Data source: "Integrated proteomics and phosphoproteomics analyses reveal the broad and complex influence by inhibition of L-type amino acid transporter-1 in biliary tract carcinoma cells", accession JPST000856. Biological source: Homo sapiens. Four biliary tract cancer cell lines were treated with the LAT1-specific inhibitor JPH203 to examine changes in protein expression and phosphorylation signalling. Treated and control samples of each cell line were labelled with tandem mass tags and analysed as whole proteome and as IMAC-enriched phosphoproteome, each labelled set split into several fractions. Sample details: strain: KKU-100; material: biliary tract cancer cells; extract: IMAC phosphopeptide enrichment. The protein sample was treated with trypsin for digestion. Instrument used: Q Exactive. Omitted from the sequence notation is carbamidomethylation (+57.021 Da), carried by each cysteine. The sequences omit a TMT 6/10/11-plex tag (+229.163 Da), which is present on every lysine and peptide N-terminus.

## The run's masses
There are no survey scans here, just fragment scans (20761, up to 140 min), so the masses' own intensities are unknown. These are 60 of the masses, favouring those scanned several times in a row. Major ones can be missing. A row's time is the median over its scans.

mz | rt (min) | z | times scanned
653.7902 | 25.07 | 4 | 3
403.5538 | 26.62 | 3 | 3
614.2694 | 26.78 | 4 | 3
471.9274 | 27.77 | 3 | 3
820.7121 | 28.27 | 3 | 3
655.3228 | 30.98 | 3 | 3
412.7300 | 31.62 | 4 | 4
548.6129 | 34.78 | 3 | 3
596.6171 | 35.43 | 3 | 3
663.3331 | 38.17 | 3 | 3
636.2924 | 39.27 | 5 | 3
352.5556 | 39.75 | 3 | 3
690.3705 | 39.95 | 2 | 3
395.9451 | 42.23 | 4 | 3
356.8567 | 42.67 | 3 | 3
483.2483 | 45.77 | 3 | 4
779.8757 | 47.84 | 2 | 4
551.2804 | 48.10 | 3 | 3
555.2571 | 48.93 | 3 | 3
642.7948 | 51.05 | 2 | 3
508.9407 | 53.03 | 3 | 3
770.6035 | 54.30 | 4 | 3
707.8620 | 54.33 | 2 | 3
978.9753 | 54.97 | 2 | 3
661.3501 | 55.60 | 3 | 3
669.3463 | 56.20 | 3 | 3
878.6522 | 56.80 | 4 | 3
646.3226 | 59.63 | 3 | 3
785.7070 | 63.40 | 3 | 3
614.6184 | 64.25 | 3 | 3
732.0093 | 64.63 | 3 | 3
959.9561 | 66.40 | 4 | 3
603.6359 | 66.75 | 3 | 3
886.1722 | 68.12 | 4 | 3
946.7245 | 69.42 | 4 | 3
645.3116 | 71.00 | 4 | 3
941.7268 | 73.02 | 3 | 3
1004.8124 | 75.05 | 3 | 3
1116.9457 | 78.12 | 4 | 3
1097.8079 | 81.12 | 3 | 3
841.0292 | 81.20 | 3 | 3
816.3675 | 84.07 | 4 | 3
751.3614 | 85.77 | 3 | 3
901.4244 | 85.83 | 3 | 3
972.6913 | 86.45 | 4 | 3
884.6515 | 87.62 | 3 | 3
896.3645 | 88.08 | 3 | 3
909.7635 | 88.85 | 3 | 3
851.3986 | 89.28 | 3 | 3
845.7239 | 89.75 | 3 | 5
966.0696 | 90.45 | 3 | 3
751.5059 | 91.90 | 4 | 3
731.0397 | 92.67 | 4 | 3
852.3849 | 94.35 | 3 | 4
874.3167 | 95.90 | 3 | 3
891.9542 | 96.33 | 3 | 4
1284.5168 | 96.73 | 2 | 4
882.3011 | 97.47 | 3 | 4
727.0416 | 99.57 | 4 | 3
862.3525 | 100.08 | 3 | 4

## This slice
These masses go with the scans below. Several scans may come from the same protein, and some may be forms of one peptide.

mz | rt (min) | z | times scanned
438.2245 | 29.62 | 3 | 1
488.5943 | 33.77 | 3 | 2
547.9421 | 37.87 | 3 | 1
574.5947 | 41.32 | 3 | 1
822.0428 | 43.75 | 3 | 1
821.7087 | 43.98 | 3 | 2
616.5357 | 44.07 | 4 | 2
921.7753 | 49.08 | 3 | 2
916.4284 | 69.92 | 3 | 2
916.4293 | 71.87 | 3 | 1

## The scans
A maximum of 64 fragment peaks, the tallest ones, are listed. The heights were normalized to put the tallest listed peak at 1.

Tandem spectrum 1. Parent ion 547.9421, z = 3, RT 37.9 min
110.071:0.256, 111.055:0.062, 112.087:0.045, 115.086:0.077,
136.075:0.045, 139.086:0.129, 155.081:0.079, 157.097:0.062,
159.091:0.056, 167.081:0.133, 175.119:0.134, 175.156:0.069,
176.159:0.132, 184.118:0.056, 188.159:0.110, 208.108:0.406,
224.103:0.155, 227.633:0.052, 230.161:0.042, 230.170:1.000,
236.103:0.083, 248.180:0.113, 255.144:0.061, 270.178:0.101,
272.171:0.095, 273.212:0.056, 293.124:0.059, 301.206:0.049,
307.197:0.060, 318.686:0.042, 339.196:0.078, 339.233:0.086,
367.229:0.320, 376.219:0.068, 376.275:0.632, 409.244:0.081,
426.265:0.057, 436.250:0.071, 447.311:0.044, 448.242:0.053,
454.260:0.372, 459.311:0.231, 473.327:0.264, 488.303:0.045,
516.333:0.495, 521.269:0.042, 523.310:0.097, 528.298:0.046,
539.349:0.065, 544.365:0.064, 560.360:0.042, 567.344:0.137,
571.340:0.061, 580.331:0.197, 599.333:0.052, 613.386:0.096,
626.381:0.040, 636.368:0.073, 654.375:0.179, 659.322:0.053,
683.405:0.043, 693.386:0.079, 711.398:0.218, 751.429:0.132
Annotation: 376.275 [y1 +K], 523.310 [y2 +M[+15.9949]], 580.331 [y3 +G], 339.196 [y4++ +P], 367.229 [b1 +H], 184.118 [b1++], 454.260 [b2 +S], 227.633 [b2++], 567.344 [b3 +L], 654.375 [b4 +S], 711.398 [b5 +G], 459.311 [y2-CH4SO], 516.333 [y3-CH4SO], 613.386 [y4-CH4SO], 307.197 [y4-CH4SO++], 436.250 [b2-H2O], 636.368 [b4-H2O], 318.686 [b4-H2O++], 693.386 [b5-H2O], 339.233 [a1], 426.265 [a2], 539.349 [a3], 626.381 [a4], 683.405 [a5], 110.071 [imm(H)], 230.170 [tag ion]
Proposed peptide: HSLSGSS[+79.9663]PGM[+15.9949]K (likely, 75%); alternatively HSLSGS[+79.9663]SPGM[+15.9949]K (unlikely, 20%)
These differ only in where the modification sits.

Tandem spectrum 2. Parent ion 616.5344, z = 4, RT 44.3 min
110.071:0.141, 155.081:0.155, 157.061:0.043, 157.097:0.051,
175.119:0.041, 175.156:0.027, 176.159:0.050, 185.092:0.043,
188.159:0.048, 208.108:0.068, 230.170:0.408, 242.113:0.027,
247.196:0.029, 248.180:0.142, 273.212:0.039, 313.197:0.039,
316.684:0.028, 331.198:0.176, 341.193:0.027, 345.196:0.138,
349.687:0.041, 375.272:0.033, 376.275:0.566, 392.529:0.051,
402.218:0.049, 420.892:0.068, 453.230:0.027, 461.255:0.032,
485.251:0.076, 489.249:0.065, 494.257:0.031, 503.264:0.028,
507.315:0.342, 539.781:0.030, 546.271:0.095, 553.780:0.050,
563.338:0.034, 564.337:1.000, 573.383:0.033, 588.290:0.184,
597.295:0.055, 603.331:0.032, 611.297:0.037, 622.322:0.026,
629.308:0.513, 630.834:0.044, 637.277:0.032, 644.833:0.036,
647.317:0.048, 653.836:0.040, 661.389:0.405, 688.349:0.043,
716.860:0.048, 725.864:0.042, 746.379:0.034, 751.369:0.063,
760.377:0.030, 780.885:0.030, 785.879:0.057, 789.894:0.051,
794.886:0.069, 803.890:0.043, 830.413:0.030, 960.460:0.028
Annotation: 376.275 [y1 +K], 507.315 [y2 +M], 564.337 [y3 +G], 661.389 [y4 +P], 331.198 [y4++], 345.196 [b1 +D], 402.218 [b2 +G], 489.249 [b3 +S], 546.271 [b4 +G], 647.317 [b5 +T], 629.308 [b5-H2O], 485.251 [b8-H3PO4++], 553.780 [b9-H3PO4++], 597.295 [b10-H3PO4++], 637.277 [b10-H2O++], 653.836 [b11-H3PO4++], 725.864 [b13-H3PO4++], 461.255 [a3], 155.081 [int PG], 110.071 [imm(H)], 230.170 [tag ion]
Proposed peptide: DGSGTPS[+79.9663]RHSLSGSS[+79.9663]PGMK (possible, 45%); alternatively DGSGT[+79.9663]PSRHSLSGSS[+79.9663]PGMK (unlikely, 25%); alternatively DGSGTPS[+79.9663]RHSLSGS[+79.9663]SPGMK (unlikely, 10%); alternatively DGSGTPSRHS[+79.9663]LSGSS[+79.9663]PGMK (unlikely, 5%); alternatively none of these (unlikely, 15%)
These differ only in where the modification sits.

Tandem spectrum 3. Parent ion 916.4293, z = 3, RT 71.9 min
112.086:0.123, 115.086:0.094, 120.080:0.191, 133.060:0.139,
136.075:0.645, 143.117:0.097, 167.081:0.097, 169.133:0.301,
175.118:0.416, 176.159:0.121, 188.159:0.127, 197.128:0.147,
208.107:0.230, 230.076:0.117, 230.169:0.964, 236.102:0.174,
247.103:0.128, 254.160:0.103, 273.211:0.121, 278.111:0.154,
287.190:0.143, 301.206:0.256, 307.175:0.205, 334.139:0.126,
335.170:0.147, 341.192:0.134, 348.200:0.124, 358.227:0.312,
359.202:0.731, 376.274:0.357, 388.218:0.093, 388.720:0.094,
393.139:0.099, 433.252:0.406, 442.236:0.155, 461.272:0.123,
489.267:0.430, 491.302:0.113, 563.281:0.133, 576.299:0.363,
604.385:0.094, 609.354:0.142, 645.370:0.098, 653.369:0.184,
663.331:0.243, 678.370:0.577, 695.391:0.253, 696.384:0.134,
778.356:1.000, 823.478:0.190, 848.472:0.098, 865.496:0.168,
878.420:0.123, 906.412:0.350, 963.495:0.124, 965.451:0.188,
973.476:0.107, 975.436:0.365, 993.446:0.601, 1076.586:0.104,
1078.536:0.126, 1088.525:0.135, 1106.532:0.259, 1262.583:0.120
Annotation: 175.118 [y1 +R], 359.202 [y3 +PS], 301.206 [b1 +A], 358.227 [b2 +G], 489.267 [b3 +M], 576.299 [b4 +S], 663.331 [b5 +S], 778.356 [b6 +N[+0.9840]], 906.412 [b7 +Q], 341.192 [y3-H2O], 442.236 [y4-H3PO4], 695.391 [y6-H3PO4], 348.200 [y6-H3PO4++], 865.496 [y8-H3PO4], 433.252 [y8-H3PO4++], 645.370 [y12-H3PO4++], 975.436 [b8-H3PO4], 1088.525 [b9-H3PO4], 1262.583 [b11-H3PO4], 273.211 [a1], 461.272 [a3], 878.420 [a7], 169.133 [int PV-CO], 197.128 [int PV], 254.160 [int PR], 112.086 [imm(R-NH3)], 230.169 [tag ion]
Proposed peptide: AGMSSN[+0.9840]QS[+79.9663]ISSPVLDAVPRT[+79.9663]PSR (probable, 90%)

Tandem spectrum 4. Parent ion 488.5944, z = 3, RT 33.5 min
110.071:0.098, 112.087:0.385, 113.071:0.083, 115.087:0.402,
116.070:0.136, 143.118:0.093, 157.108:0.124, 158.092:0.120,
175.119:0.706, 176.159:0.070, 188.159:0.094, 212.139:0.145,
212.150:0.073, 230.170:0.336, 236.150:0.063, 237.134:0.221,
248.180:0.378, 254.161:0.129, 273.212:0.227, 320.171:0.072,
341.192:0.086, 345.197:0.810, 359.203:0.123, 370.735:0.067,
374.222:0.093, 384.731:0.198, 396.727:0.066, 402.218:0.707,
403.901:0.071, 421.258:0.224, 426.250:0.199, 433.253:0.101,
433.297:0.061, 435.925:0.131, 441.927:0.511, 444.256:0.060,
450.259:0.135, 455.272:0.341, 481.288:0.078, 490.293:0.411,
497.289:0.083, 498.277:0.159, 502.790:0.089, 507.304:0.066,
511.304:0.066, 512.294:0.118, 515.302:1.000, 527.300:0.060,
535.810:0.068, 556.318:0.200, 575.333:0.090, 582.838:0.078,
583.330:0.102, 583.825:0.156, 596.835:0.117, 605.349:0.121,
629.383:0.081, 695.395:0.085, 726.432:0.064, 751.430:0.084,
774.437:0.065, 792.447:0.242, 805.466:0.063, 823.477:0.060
Annotation: 175.119 [y1 +R], 345.197 [b1 +D], 402.218 [b2 +G], 515.302 [b3 +L], 384.731 [b5++ +PR], 157.108 [y1-H2O], 158.092 [y1-NH3], 498.277 [y4-NH3], 511.304 [y9-H3PO4++], 497.289 [b3-H2O], 751.430 [b5-NH3], 426.250 [b6-H3PO4++], 374.222 [a2], 341.192 [int PSR], 112.087 [imm(R-NH3)], 230.170 [tag ion]
Proposed peptide: DGLPRT[+79.9663]PSRR (likely, 75%); alternatively DGLPRTPS[+79.9663]RR (unlikely, 25%)
These differ only in where the modification sits.

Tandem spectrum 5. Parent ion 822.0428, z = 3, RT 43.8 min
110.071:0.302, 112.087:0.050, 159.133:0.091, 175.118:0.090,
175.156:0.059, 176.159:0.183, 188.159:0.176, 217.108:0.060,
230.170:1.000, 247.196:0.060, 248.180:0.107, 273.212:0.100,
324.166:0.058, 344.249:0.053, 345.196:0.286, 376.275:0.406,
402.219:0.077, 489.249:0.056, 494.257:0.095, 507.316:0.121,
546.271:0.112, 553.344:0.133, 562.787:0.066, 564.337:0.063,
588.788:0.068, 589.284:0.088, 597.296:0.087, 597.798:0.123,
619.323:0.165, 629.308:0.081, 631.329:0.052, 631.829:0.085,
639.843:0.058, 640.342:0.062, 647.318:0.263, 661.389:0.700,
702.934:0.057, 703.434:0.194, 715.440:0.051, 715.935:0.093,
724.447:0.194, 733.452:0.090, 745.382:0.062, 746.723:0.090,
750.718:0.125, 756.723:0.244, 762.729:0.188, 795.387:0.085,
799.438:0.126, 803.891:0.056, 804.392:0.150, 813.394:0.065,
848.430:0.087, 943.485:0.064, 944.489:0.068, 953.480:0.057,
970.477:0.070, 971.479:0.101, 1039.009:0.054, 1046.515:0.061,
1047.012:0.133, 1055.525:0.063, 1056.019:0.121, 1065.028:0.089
Annotation: 376.275 [y1 +K], 507.316 [y2 +M], 564.337 [y3 +G], 661.389 [y4 +P], 345.196 [b1 +D], 402.219 [b2 +G], 489.249 [b3 +S], 546.271 [b4 +G], 647.318 [b5 +T], 494.257 [b8++ +PSR], 562.787 [b9++ +H], 629.308 [b5-H2O], 813.394 [b7-H2O], 970.477 [b8-NH3], 597.296 [b10-H3PO4++], 619.323 [a5], 110.071 [imm(H)], 112.087 [imm(R-NH3)], 230.170 [tag ion], 597.798 [b10-H3PO4++ M+1], 971.479 [b8-NH3 M+1]
Proposed peptide: DGSGTPSRHS[+79.9663]LSGSS[+79.9663]PGMK at M+1 (possible, 55%); alternatively DGSGTPSRHS[+79.9663]LS[+79.9663]GSSPGMK at M+1 (unlikely, 15%); alternatively DGSGTPSRHS[+79.9663]LSGS[+79.9663]SPGMK at M+1 (unlikely, 10%); alternatively DGSGTPSRHSLSGS[+79.9663]S[+79.9663]PGMK at M+1 (unlikely, 10%)
These differ only in where the modification sits.

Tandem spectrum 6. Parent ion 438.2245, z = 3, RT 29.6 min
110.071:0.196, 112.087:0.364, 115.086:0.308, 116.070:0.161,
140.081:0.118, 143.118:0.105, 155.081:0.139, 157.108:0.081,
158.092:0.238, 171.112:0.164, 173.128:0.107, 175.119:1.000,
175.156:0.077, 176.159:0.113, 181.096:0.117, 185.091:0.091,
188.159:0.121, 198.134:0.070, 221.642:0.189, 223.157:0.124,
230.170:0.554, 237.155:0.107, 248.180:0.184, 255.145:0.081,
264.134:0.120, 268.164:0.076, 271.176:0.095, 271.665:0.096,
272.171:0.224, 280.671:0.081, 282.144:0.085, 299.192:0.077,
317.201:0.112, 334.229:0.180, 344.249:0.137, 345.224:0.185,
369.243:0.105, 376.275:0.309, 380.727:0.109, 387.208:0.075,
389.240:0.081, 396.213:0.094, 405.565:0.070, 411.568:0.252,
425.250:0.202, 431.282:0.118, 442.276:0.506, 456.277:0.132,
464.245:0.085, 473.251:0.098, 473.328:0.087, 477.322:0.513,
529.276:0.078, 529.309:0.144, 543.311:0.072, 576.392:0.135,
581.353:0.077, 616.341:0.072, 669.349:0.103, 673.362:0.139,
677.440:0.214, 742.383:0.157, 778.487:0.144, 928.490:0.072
Annotation: 175.119 [y1 +R], 345.224 [y3 +GL], 442.276 [y4 +P], 221.642 [y4++], 529.309 [y5 +S], 616.341 [y6 +S], 673.362 [y7 +G], 317.201 [b1 +S], 237.155 [b2++ +R], 157.108 [y1-H2O], 158.092 [y1-NH3], 271.176 [y2-NH3], 425.250 [y4-NH3], 742.383 [y8-H3PO4], 456.277 [b2-NH3], 271.665 [b3-H3PO4++], 387.208 [b6-H3PO4++], 464.245 [b8-H3PO4++], 405.565 [precursor-H3PO4+++], 268.164 [int PGL], 112.087 [imm(R-NH3)], 230.170 [tag ion]
Proposed peptide: SRS[+79.9663]GSSPGLR (confident, 98%)

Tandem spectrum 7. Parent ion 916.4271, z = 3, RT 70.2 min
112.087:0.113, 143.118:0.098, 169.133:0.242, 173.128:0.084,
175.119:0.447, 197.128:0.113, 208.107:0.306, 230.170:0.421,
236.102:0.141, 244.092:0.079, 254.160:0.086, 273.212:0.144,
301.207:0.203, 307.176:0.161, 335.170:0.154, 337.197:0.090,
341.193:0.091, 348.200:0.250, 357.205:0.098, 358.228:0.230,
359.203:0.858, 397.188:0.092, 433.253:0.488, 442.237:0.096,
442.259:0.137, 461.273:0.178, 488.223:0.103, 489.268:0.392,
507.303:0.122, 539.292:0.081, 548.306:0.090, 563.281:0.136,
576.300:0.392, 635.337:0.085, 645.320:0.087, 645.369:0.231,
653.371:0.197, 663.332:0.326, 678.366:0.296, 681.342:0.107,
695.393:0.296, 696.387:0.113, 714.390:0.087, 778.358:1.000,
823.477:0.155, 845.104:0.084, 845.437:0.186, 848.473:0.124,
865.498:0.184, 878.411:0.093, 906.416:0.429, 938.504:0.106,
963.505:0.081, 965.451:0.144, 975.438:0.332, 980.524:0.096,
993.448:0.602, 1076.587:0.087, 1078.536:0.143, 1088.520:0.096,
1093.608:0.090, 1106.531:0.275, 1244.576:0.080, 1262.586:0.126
Annotation: 175.119 [y1 +R], 359.203 [y3 +PS], 397.188 [y6++ +PRT[+79.9663]], 301.207 [b1 +A], 358.228 [b2 +G], 489.268 [b3 +M], 576.300 [b4 +S], 663.332 [b5 +S], 341.193 [y3-H2O], 442.237 [y4-H3PO4], 695.393 [y6-H3PO4], 348.200 [y6-H3PO4++], 865.498 [y8-H3PO4], 433.253 [y8-H3PO4++], 980.524 [y9-H3PO4], 1093.608 [y10-H3PO4], 645.369 [y12-H3PO4++], 645.320 [b5-H2O], 975.438 [b8-NH3], 1088.520 [b9-NH3], 273.212 [a1], 461.273 [a3], 548.306 [a4], 635.337 [a5], 169.133 [int PV-CO], 197.128 [int PV], 254.160 [int PR], 112.087 [imm(R-NH3)], 230.170 [tag ion]
Proposed peptide: AGMSSNQSISS[+79.9663]PVLDAVPRT[+79.9663]PSR at M+1 (likely, 65%); alternatively AGMSSNQSIS[+79.9663]SPVLDAVPRT[+79.9663]PSR at M+1 (unlikely, 20%); alternatively AGMSSNQS[+79.9663]ISSPVLDAVPRT[+79.9663]PSR at M+1 (unlikely, 5%)
These differ only in where the modification sits.

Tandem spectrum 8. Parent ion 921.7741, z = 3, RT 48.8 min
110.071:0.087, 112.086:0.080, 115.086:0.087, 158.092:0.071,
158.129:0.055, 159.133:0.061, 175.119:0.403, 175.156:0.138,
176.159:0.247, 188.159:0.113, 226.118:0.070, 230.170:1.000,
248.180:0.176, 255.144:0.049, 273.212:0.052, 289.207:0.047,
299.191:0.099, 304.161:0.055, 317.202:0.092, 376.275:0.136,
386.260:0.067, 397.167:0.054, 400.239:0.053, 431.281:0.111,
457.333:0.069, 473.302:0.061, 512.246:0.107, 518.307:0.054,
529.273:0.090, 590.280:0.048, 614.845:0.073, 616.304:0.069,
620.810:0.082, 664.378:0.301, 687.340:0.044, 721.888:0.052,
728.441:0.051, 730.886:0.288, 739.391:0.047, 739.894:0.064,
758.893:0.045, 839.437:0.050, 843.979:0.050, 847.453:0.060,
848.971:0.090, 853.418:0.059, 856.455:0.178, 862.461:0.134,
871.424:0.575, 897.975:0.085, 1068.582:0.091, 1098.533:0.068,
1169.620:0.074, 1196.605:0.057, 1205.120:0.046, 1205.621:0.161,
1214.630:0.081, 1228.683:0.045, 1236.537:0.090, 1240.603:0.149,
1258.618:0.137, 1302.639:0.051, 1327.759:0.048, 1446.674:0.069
Annotation: 175.119 [y1 +R], 304.161 [y2 +E], 529.273 [y4 +PQ], 616.304 [y5 +S], 687.340 [y6 +A], 871.424 [y8 +PS], 1228.683 [y9 +K], 614.845 [y9++], 1327.759 [y10 +V], 664.378 [y10++], 721.888 [y11++ +D], 317.202 [b1 +S], 473.302 [b2 +R], 158.092 [y1-NH3], 512.246 [y4-NH3], 853.418 [y8-H2O], 289.207 [a1], 112.086 [imm(R-NH3)], 230.170 [tag ion]
Proposed peptide: SRS[+79.9663]GS[+79.9663]SQELDVKPSASPQER (unlikely, 35%); alternatively SRS[+79.9663]GSS[+79.9663]QELDVKPSASPQER (unlikely, 30%); alternatively SRSGS[+79.9663]S[+79.9663]QELDVKPSASPQER (unlikely, 25%); alternatively none of these (unlikely, 10%)
These differ only in where the modification sits.

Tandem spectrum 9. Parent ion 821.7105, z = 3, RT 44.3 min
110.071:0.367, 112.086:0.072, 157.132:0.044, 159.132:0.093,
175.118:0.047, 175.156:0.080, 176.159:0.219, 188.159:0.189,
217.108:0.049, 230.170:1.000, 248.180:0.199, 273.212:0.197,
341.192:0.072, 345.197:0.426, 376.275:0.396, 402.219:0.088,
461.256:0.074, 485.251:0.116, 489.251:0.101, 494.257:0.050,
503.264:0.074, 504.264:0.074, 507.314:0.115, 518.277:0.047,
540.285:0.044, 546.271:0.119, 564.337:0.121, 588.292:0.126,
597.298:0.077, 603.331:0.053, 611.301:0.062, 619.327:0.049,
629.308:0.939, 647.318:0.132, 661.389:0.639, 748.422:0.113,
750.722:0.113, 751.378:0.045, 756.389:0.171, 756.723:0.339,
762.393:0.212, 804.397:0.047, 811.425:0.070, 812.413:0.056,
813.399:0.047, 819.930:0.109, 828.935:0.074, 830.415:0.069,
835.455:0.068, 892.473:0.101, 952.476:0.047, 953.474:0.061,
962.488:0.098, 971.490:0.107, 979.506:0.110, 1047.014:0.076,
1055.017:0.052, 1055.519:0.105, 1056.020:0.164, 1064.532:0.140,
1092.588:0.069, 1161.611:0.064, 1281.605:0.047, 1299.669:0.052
Annotation: 376.275 [y1 +K], 507.314 [y2 +M], 564.337 [y3 +G], 661.389 [y4 +P], 748.422 [y5 +S], 835.455 [y6 +S], 892.473 [y7 +G], 979.506 [y8 +S], 1092.588 [y9 +L], 345.197 [b1 +D], 402.219 [b2 +G], 489.251 [b3 +S], 546.271 [b4 +G], 647.318 [b5 +T], 962.488 [y8-NH3], 1161.611 [y10-H3PO4], 629.308 [b5-H2O], 813.399 [b7-H3PO4], 485.251 [b8-H3PO4++], 461.256 [a3], 518.277 [a4], 619.327 [a5], 110.071 [imm(H)], 112.086 [imm(R-NH3)], 230.170 [tag ion]
Proposed peptide: DGSGTPS[+79.9663]RHS[+79.9663]LSGSSPGMK (possible, 50%); alternatively DGSGT[+79.9663]PSRHS[+79.9663]LSGSSPGMK (possible, 40%)
These differ only in where the modification sits.

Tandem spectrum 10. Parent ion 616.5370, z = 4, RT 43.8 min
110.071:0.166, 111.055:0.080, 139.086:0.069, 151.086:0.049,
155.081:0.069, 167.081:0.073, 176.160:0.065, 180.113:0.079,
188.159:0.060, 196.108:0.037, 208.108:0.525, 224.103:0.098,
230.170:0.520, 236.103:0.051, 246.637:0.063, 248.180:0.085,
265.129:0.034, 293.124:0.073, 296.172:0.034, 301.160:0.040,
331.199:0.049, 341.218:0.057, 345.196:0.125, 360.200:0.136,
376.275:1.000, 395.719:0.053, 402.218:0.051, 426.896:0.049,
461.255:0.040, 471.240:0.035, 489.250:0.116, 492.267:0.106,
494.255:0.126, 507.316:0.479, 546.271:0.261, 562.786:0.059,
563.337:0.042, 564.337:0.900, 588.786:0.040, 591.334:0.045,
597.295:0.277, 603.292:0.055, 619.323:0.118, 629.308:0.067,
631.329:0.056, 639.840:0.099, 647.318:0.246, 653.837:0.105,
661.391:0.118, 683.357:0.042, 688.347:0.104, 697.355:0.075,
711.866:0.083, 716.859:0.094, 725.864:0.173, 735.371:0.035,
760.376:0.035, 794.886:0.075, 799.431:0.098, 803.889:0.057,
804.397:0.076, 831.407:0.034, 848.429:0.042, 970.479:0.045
Annotation: 376.275 [y1 +K], 507.316 [y2 +M], 564.337 [y3 +G], 661.391 [y4 +P], 331.199 [y4++], 345.196 [b1 +D], 402.218 [b2 +G], 489.250 [b3 +S], 546.271 [b4 +G], 647.318 [b5 +T], 831.407 [b7 +PS], 494.255 [b8++ +R], 562.786 [b9++ +H], 471.240 [b3-H2O], 629.308 [b5-H2O], 970.479 [b8-NH3], 597.295 [b10-H3PO4++], 653.837 [b11-H3PO4++], 697.355 [b12-H3PO4++], 725.864 [b13-H3PO4++], 461.255 [a3], 619.323 [a5], 155.081 [int PG], 110.071 [imm(H)], 230.170 [tag ion]
Proposed peptide: DGSGTPSRHS[+79.9663]LSGSS[+79.9663]PGMK (probable, 85%); alternatively DGSGTPSRHS[+79.9663]LSGS[+79.9663]SPGMK (unlikely, 15%)
These differ only in where the modification sits.

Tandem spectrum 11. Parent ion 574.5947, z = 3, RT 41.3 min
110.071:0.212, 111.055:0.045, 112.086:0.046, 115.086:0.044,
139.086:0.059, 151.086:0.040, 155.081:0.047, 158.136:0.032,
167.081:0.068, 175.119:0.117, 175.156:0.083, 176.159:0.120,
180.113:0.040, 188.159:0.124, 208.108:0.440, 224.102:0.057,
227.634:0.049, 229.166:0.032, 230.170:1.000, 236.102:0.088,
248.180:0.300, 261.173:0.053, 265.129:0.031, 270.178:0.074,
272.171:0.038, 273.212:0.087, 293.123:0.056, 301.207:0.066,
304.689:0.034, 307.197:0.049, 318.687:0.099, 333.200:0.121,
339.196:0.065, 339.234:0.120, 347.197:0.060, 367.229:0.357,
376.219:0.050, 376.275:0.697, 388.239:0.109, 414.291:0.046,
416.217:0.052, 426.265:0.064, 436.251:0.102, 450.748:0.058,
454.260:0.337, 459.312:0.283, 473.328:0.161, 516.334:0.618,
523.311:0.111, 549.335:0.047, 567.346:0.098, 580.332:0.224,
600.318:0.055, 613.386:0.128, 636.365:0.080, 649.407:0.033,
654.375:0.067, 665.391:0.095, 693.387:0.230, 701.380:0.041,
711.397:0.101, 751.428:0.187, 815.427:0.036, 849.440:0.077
Annotation: 376.275 [y1 +K], 523.311 [y2 +M[+15.9949]], 580.332 [y3 +G], 339.196 [y4++ +P], 367.229 [b1 +H], 454.260 [b2 +S], 227.634 [b2++], 567.346 [b3 +L], 654.375 [b4 +S], 711.397 [b5 +G], 459.312 [y2-CH4SO], 516.334 [y3-CH4SO], 613.386 [y4-CH4SO], 307.197 [y4-CH4SO++], 436.251 [b2-H2O], 549.335 [b3-H2O], 636.365 [b4-H2O], 318.687 [b4-H2O++], 693.387 [b5-H2O], 347.197 [b5-H2O++], 339.234 [a1], 426.265 [a2], 110.071 [imm(H)], 230.170 [tag ion]
Proposed peptide: HSLSGS[+79.9663]S[+79.9663]PGM[+15.9949]K (possible, 60%); alternatively HSLS[+79.9663]GSS[+79.9663]PGM[+15.9949]K (unlikely, 30%); alternatively HSLS[+79.9663]GS[+79.9663]SPGM[+15.9949]K (unlikely, 10%)
These differ only in where the modification sits.

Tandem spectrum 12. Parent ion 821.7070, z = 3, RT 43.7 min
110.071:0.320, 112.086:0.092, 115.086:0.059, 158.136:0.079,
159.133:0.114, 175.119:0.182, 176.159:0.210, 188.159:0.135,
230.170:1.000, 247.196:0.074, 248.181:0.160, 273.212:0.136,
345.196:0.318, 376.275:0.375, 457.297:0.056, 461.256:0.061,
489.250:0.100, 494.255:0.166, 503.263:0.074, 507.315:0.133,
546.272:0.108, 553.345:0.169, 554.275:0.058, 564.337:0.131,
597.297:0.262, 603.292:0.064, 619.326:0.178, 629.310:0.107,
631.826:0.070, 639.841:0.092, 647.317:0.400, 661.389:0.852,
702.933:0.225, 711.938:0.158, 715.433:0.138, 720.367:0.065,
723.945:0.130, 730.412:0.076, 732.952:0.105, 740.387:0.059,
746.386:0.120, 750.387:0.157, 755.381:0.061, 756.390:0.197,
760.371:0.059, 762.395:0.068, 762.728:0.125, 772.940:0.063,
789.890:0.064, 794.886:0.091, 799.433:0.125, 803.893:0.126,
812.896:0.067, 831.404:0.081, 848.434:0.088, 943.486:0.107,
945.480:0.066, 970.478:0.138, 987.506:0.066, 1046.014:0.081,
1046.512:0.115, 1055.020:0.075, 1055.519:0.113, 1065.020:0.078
The same neutral mass as scan 10, in a different charge state and at about the same time. Recurring here: that scan's b4, b5, b7, b8++, y1, y2, y3 and y4.
Annotation: 376.275 [y1 +K], 507.315 [y2 +M], 564.337 [y3 +G], 661.389 [y4 +P], 345.196 [b1 +D], 489.250 [b3 +GS], 546.272 [b4 +G], 647.317 [b5 +T], 831.404 [b7 +PS], 987.506 [b8 +R], 494.255 [b8++], 730.412 [y5-H3PO4], 629.310 [b5-H2O], 970.478 [b8-NH3], 554.275 [b9-NH3++], 597.297 [b10-H3PO4++], 461.256 [a3], 619.326 [a5], 110.071 [imm(H)], 112.086 [imm(R-NH3)], 230.170 [tag ion]
Proposed peptide: DGSGTPSRHS[+79.9663]LSGSS[+79.9663]PGMK (likely, 65%); alternatively DGSGTPSRHS[+79.9663]LS[+79.9663]GSSPGMK (unlikely, 10%); alternatively DGSGTPSRHS[+79.9663]LSGS[+79.9663]SPGMK (unlikely, 10%); alternatively DGSGTPSRHSLSGS[+79.9663]S[+79.9663]PGMK (unlikely, 10%)
These differ only in where the modification sits.

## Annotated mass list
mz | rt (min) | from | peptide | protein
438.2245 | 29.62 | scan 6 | SRS[+79.9663]GSSPGLR | SRRM2
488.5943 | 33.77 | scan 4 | DGLPRT[+79.9663]PSRR (site uncertain) | SRRM2
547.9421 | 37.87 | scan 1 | HSLSGSS[+79.9663]PGM[+15.9949]K (site uncertain) | SRRM2
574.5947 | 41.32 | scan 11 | HSLSGS[+79.9663]S[+79.9663]PGM[+15.9949]K (site uncertain) | SRRM2
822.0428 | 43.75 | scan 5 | DGSGTPSRHS[+79.9663]LSGSS[+79.9663]PGMK at M+1 (site uncertain) | SRRM2
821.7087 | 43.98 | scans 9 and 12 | DGSGTPSRHS[+79.9663]LSGSS[+79.9663]PGMK (site uncertain) | SRRM2
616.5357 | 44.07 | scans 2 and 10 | DGSGTPSRHS[+79.9663]LSGSS[+79.9663]PGMK (site uncertain) | SRRM2
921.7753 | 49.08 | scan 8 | SRS[+79.9663]GS[+79.9663]SQELDVKPSASPQER (site uncertain) | SRRM2
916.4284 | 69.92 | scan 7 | AGMSSNQSISS[+79.9663]PVLDAVPRT[+79.9663]PSR at M+1 (site uncertain) | SRRM2
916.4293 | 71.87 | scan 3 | AGMSSN[+0.9840]QS[+79.9663]ISSPVLDAVPRT[+79.9663]PSR | SRRM2

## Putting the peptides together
- Scans 1, 2, 3, 4, 5, 6, 7, 8, 9, 10, 11 and 12: 6 peptides of Serine/arginine repetitive matrix protein 2 (SRRM2, Q9UQ35). These scans cover residues 1394-1416, 1429-1467 and 1537-1556 of its 2752 residues.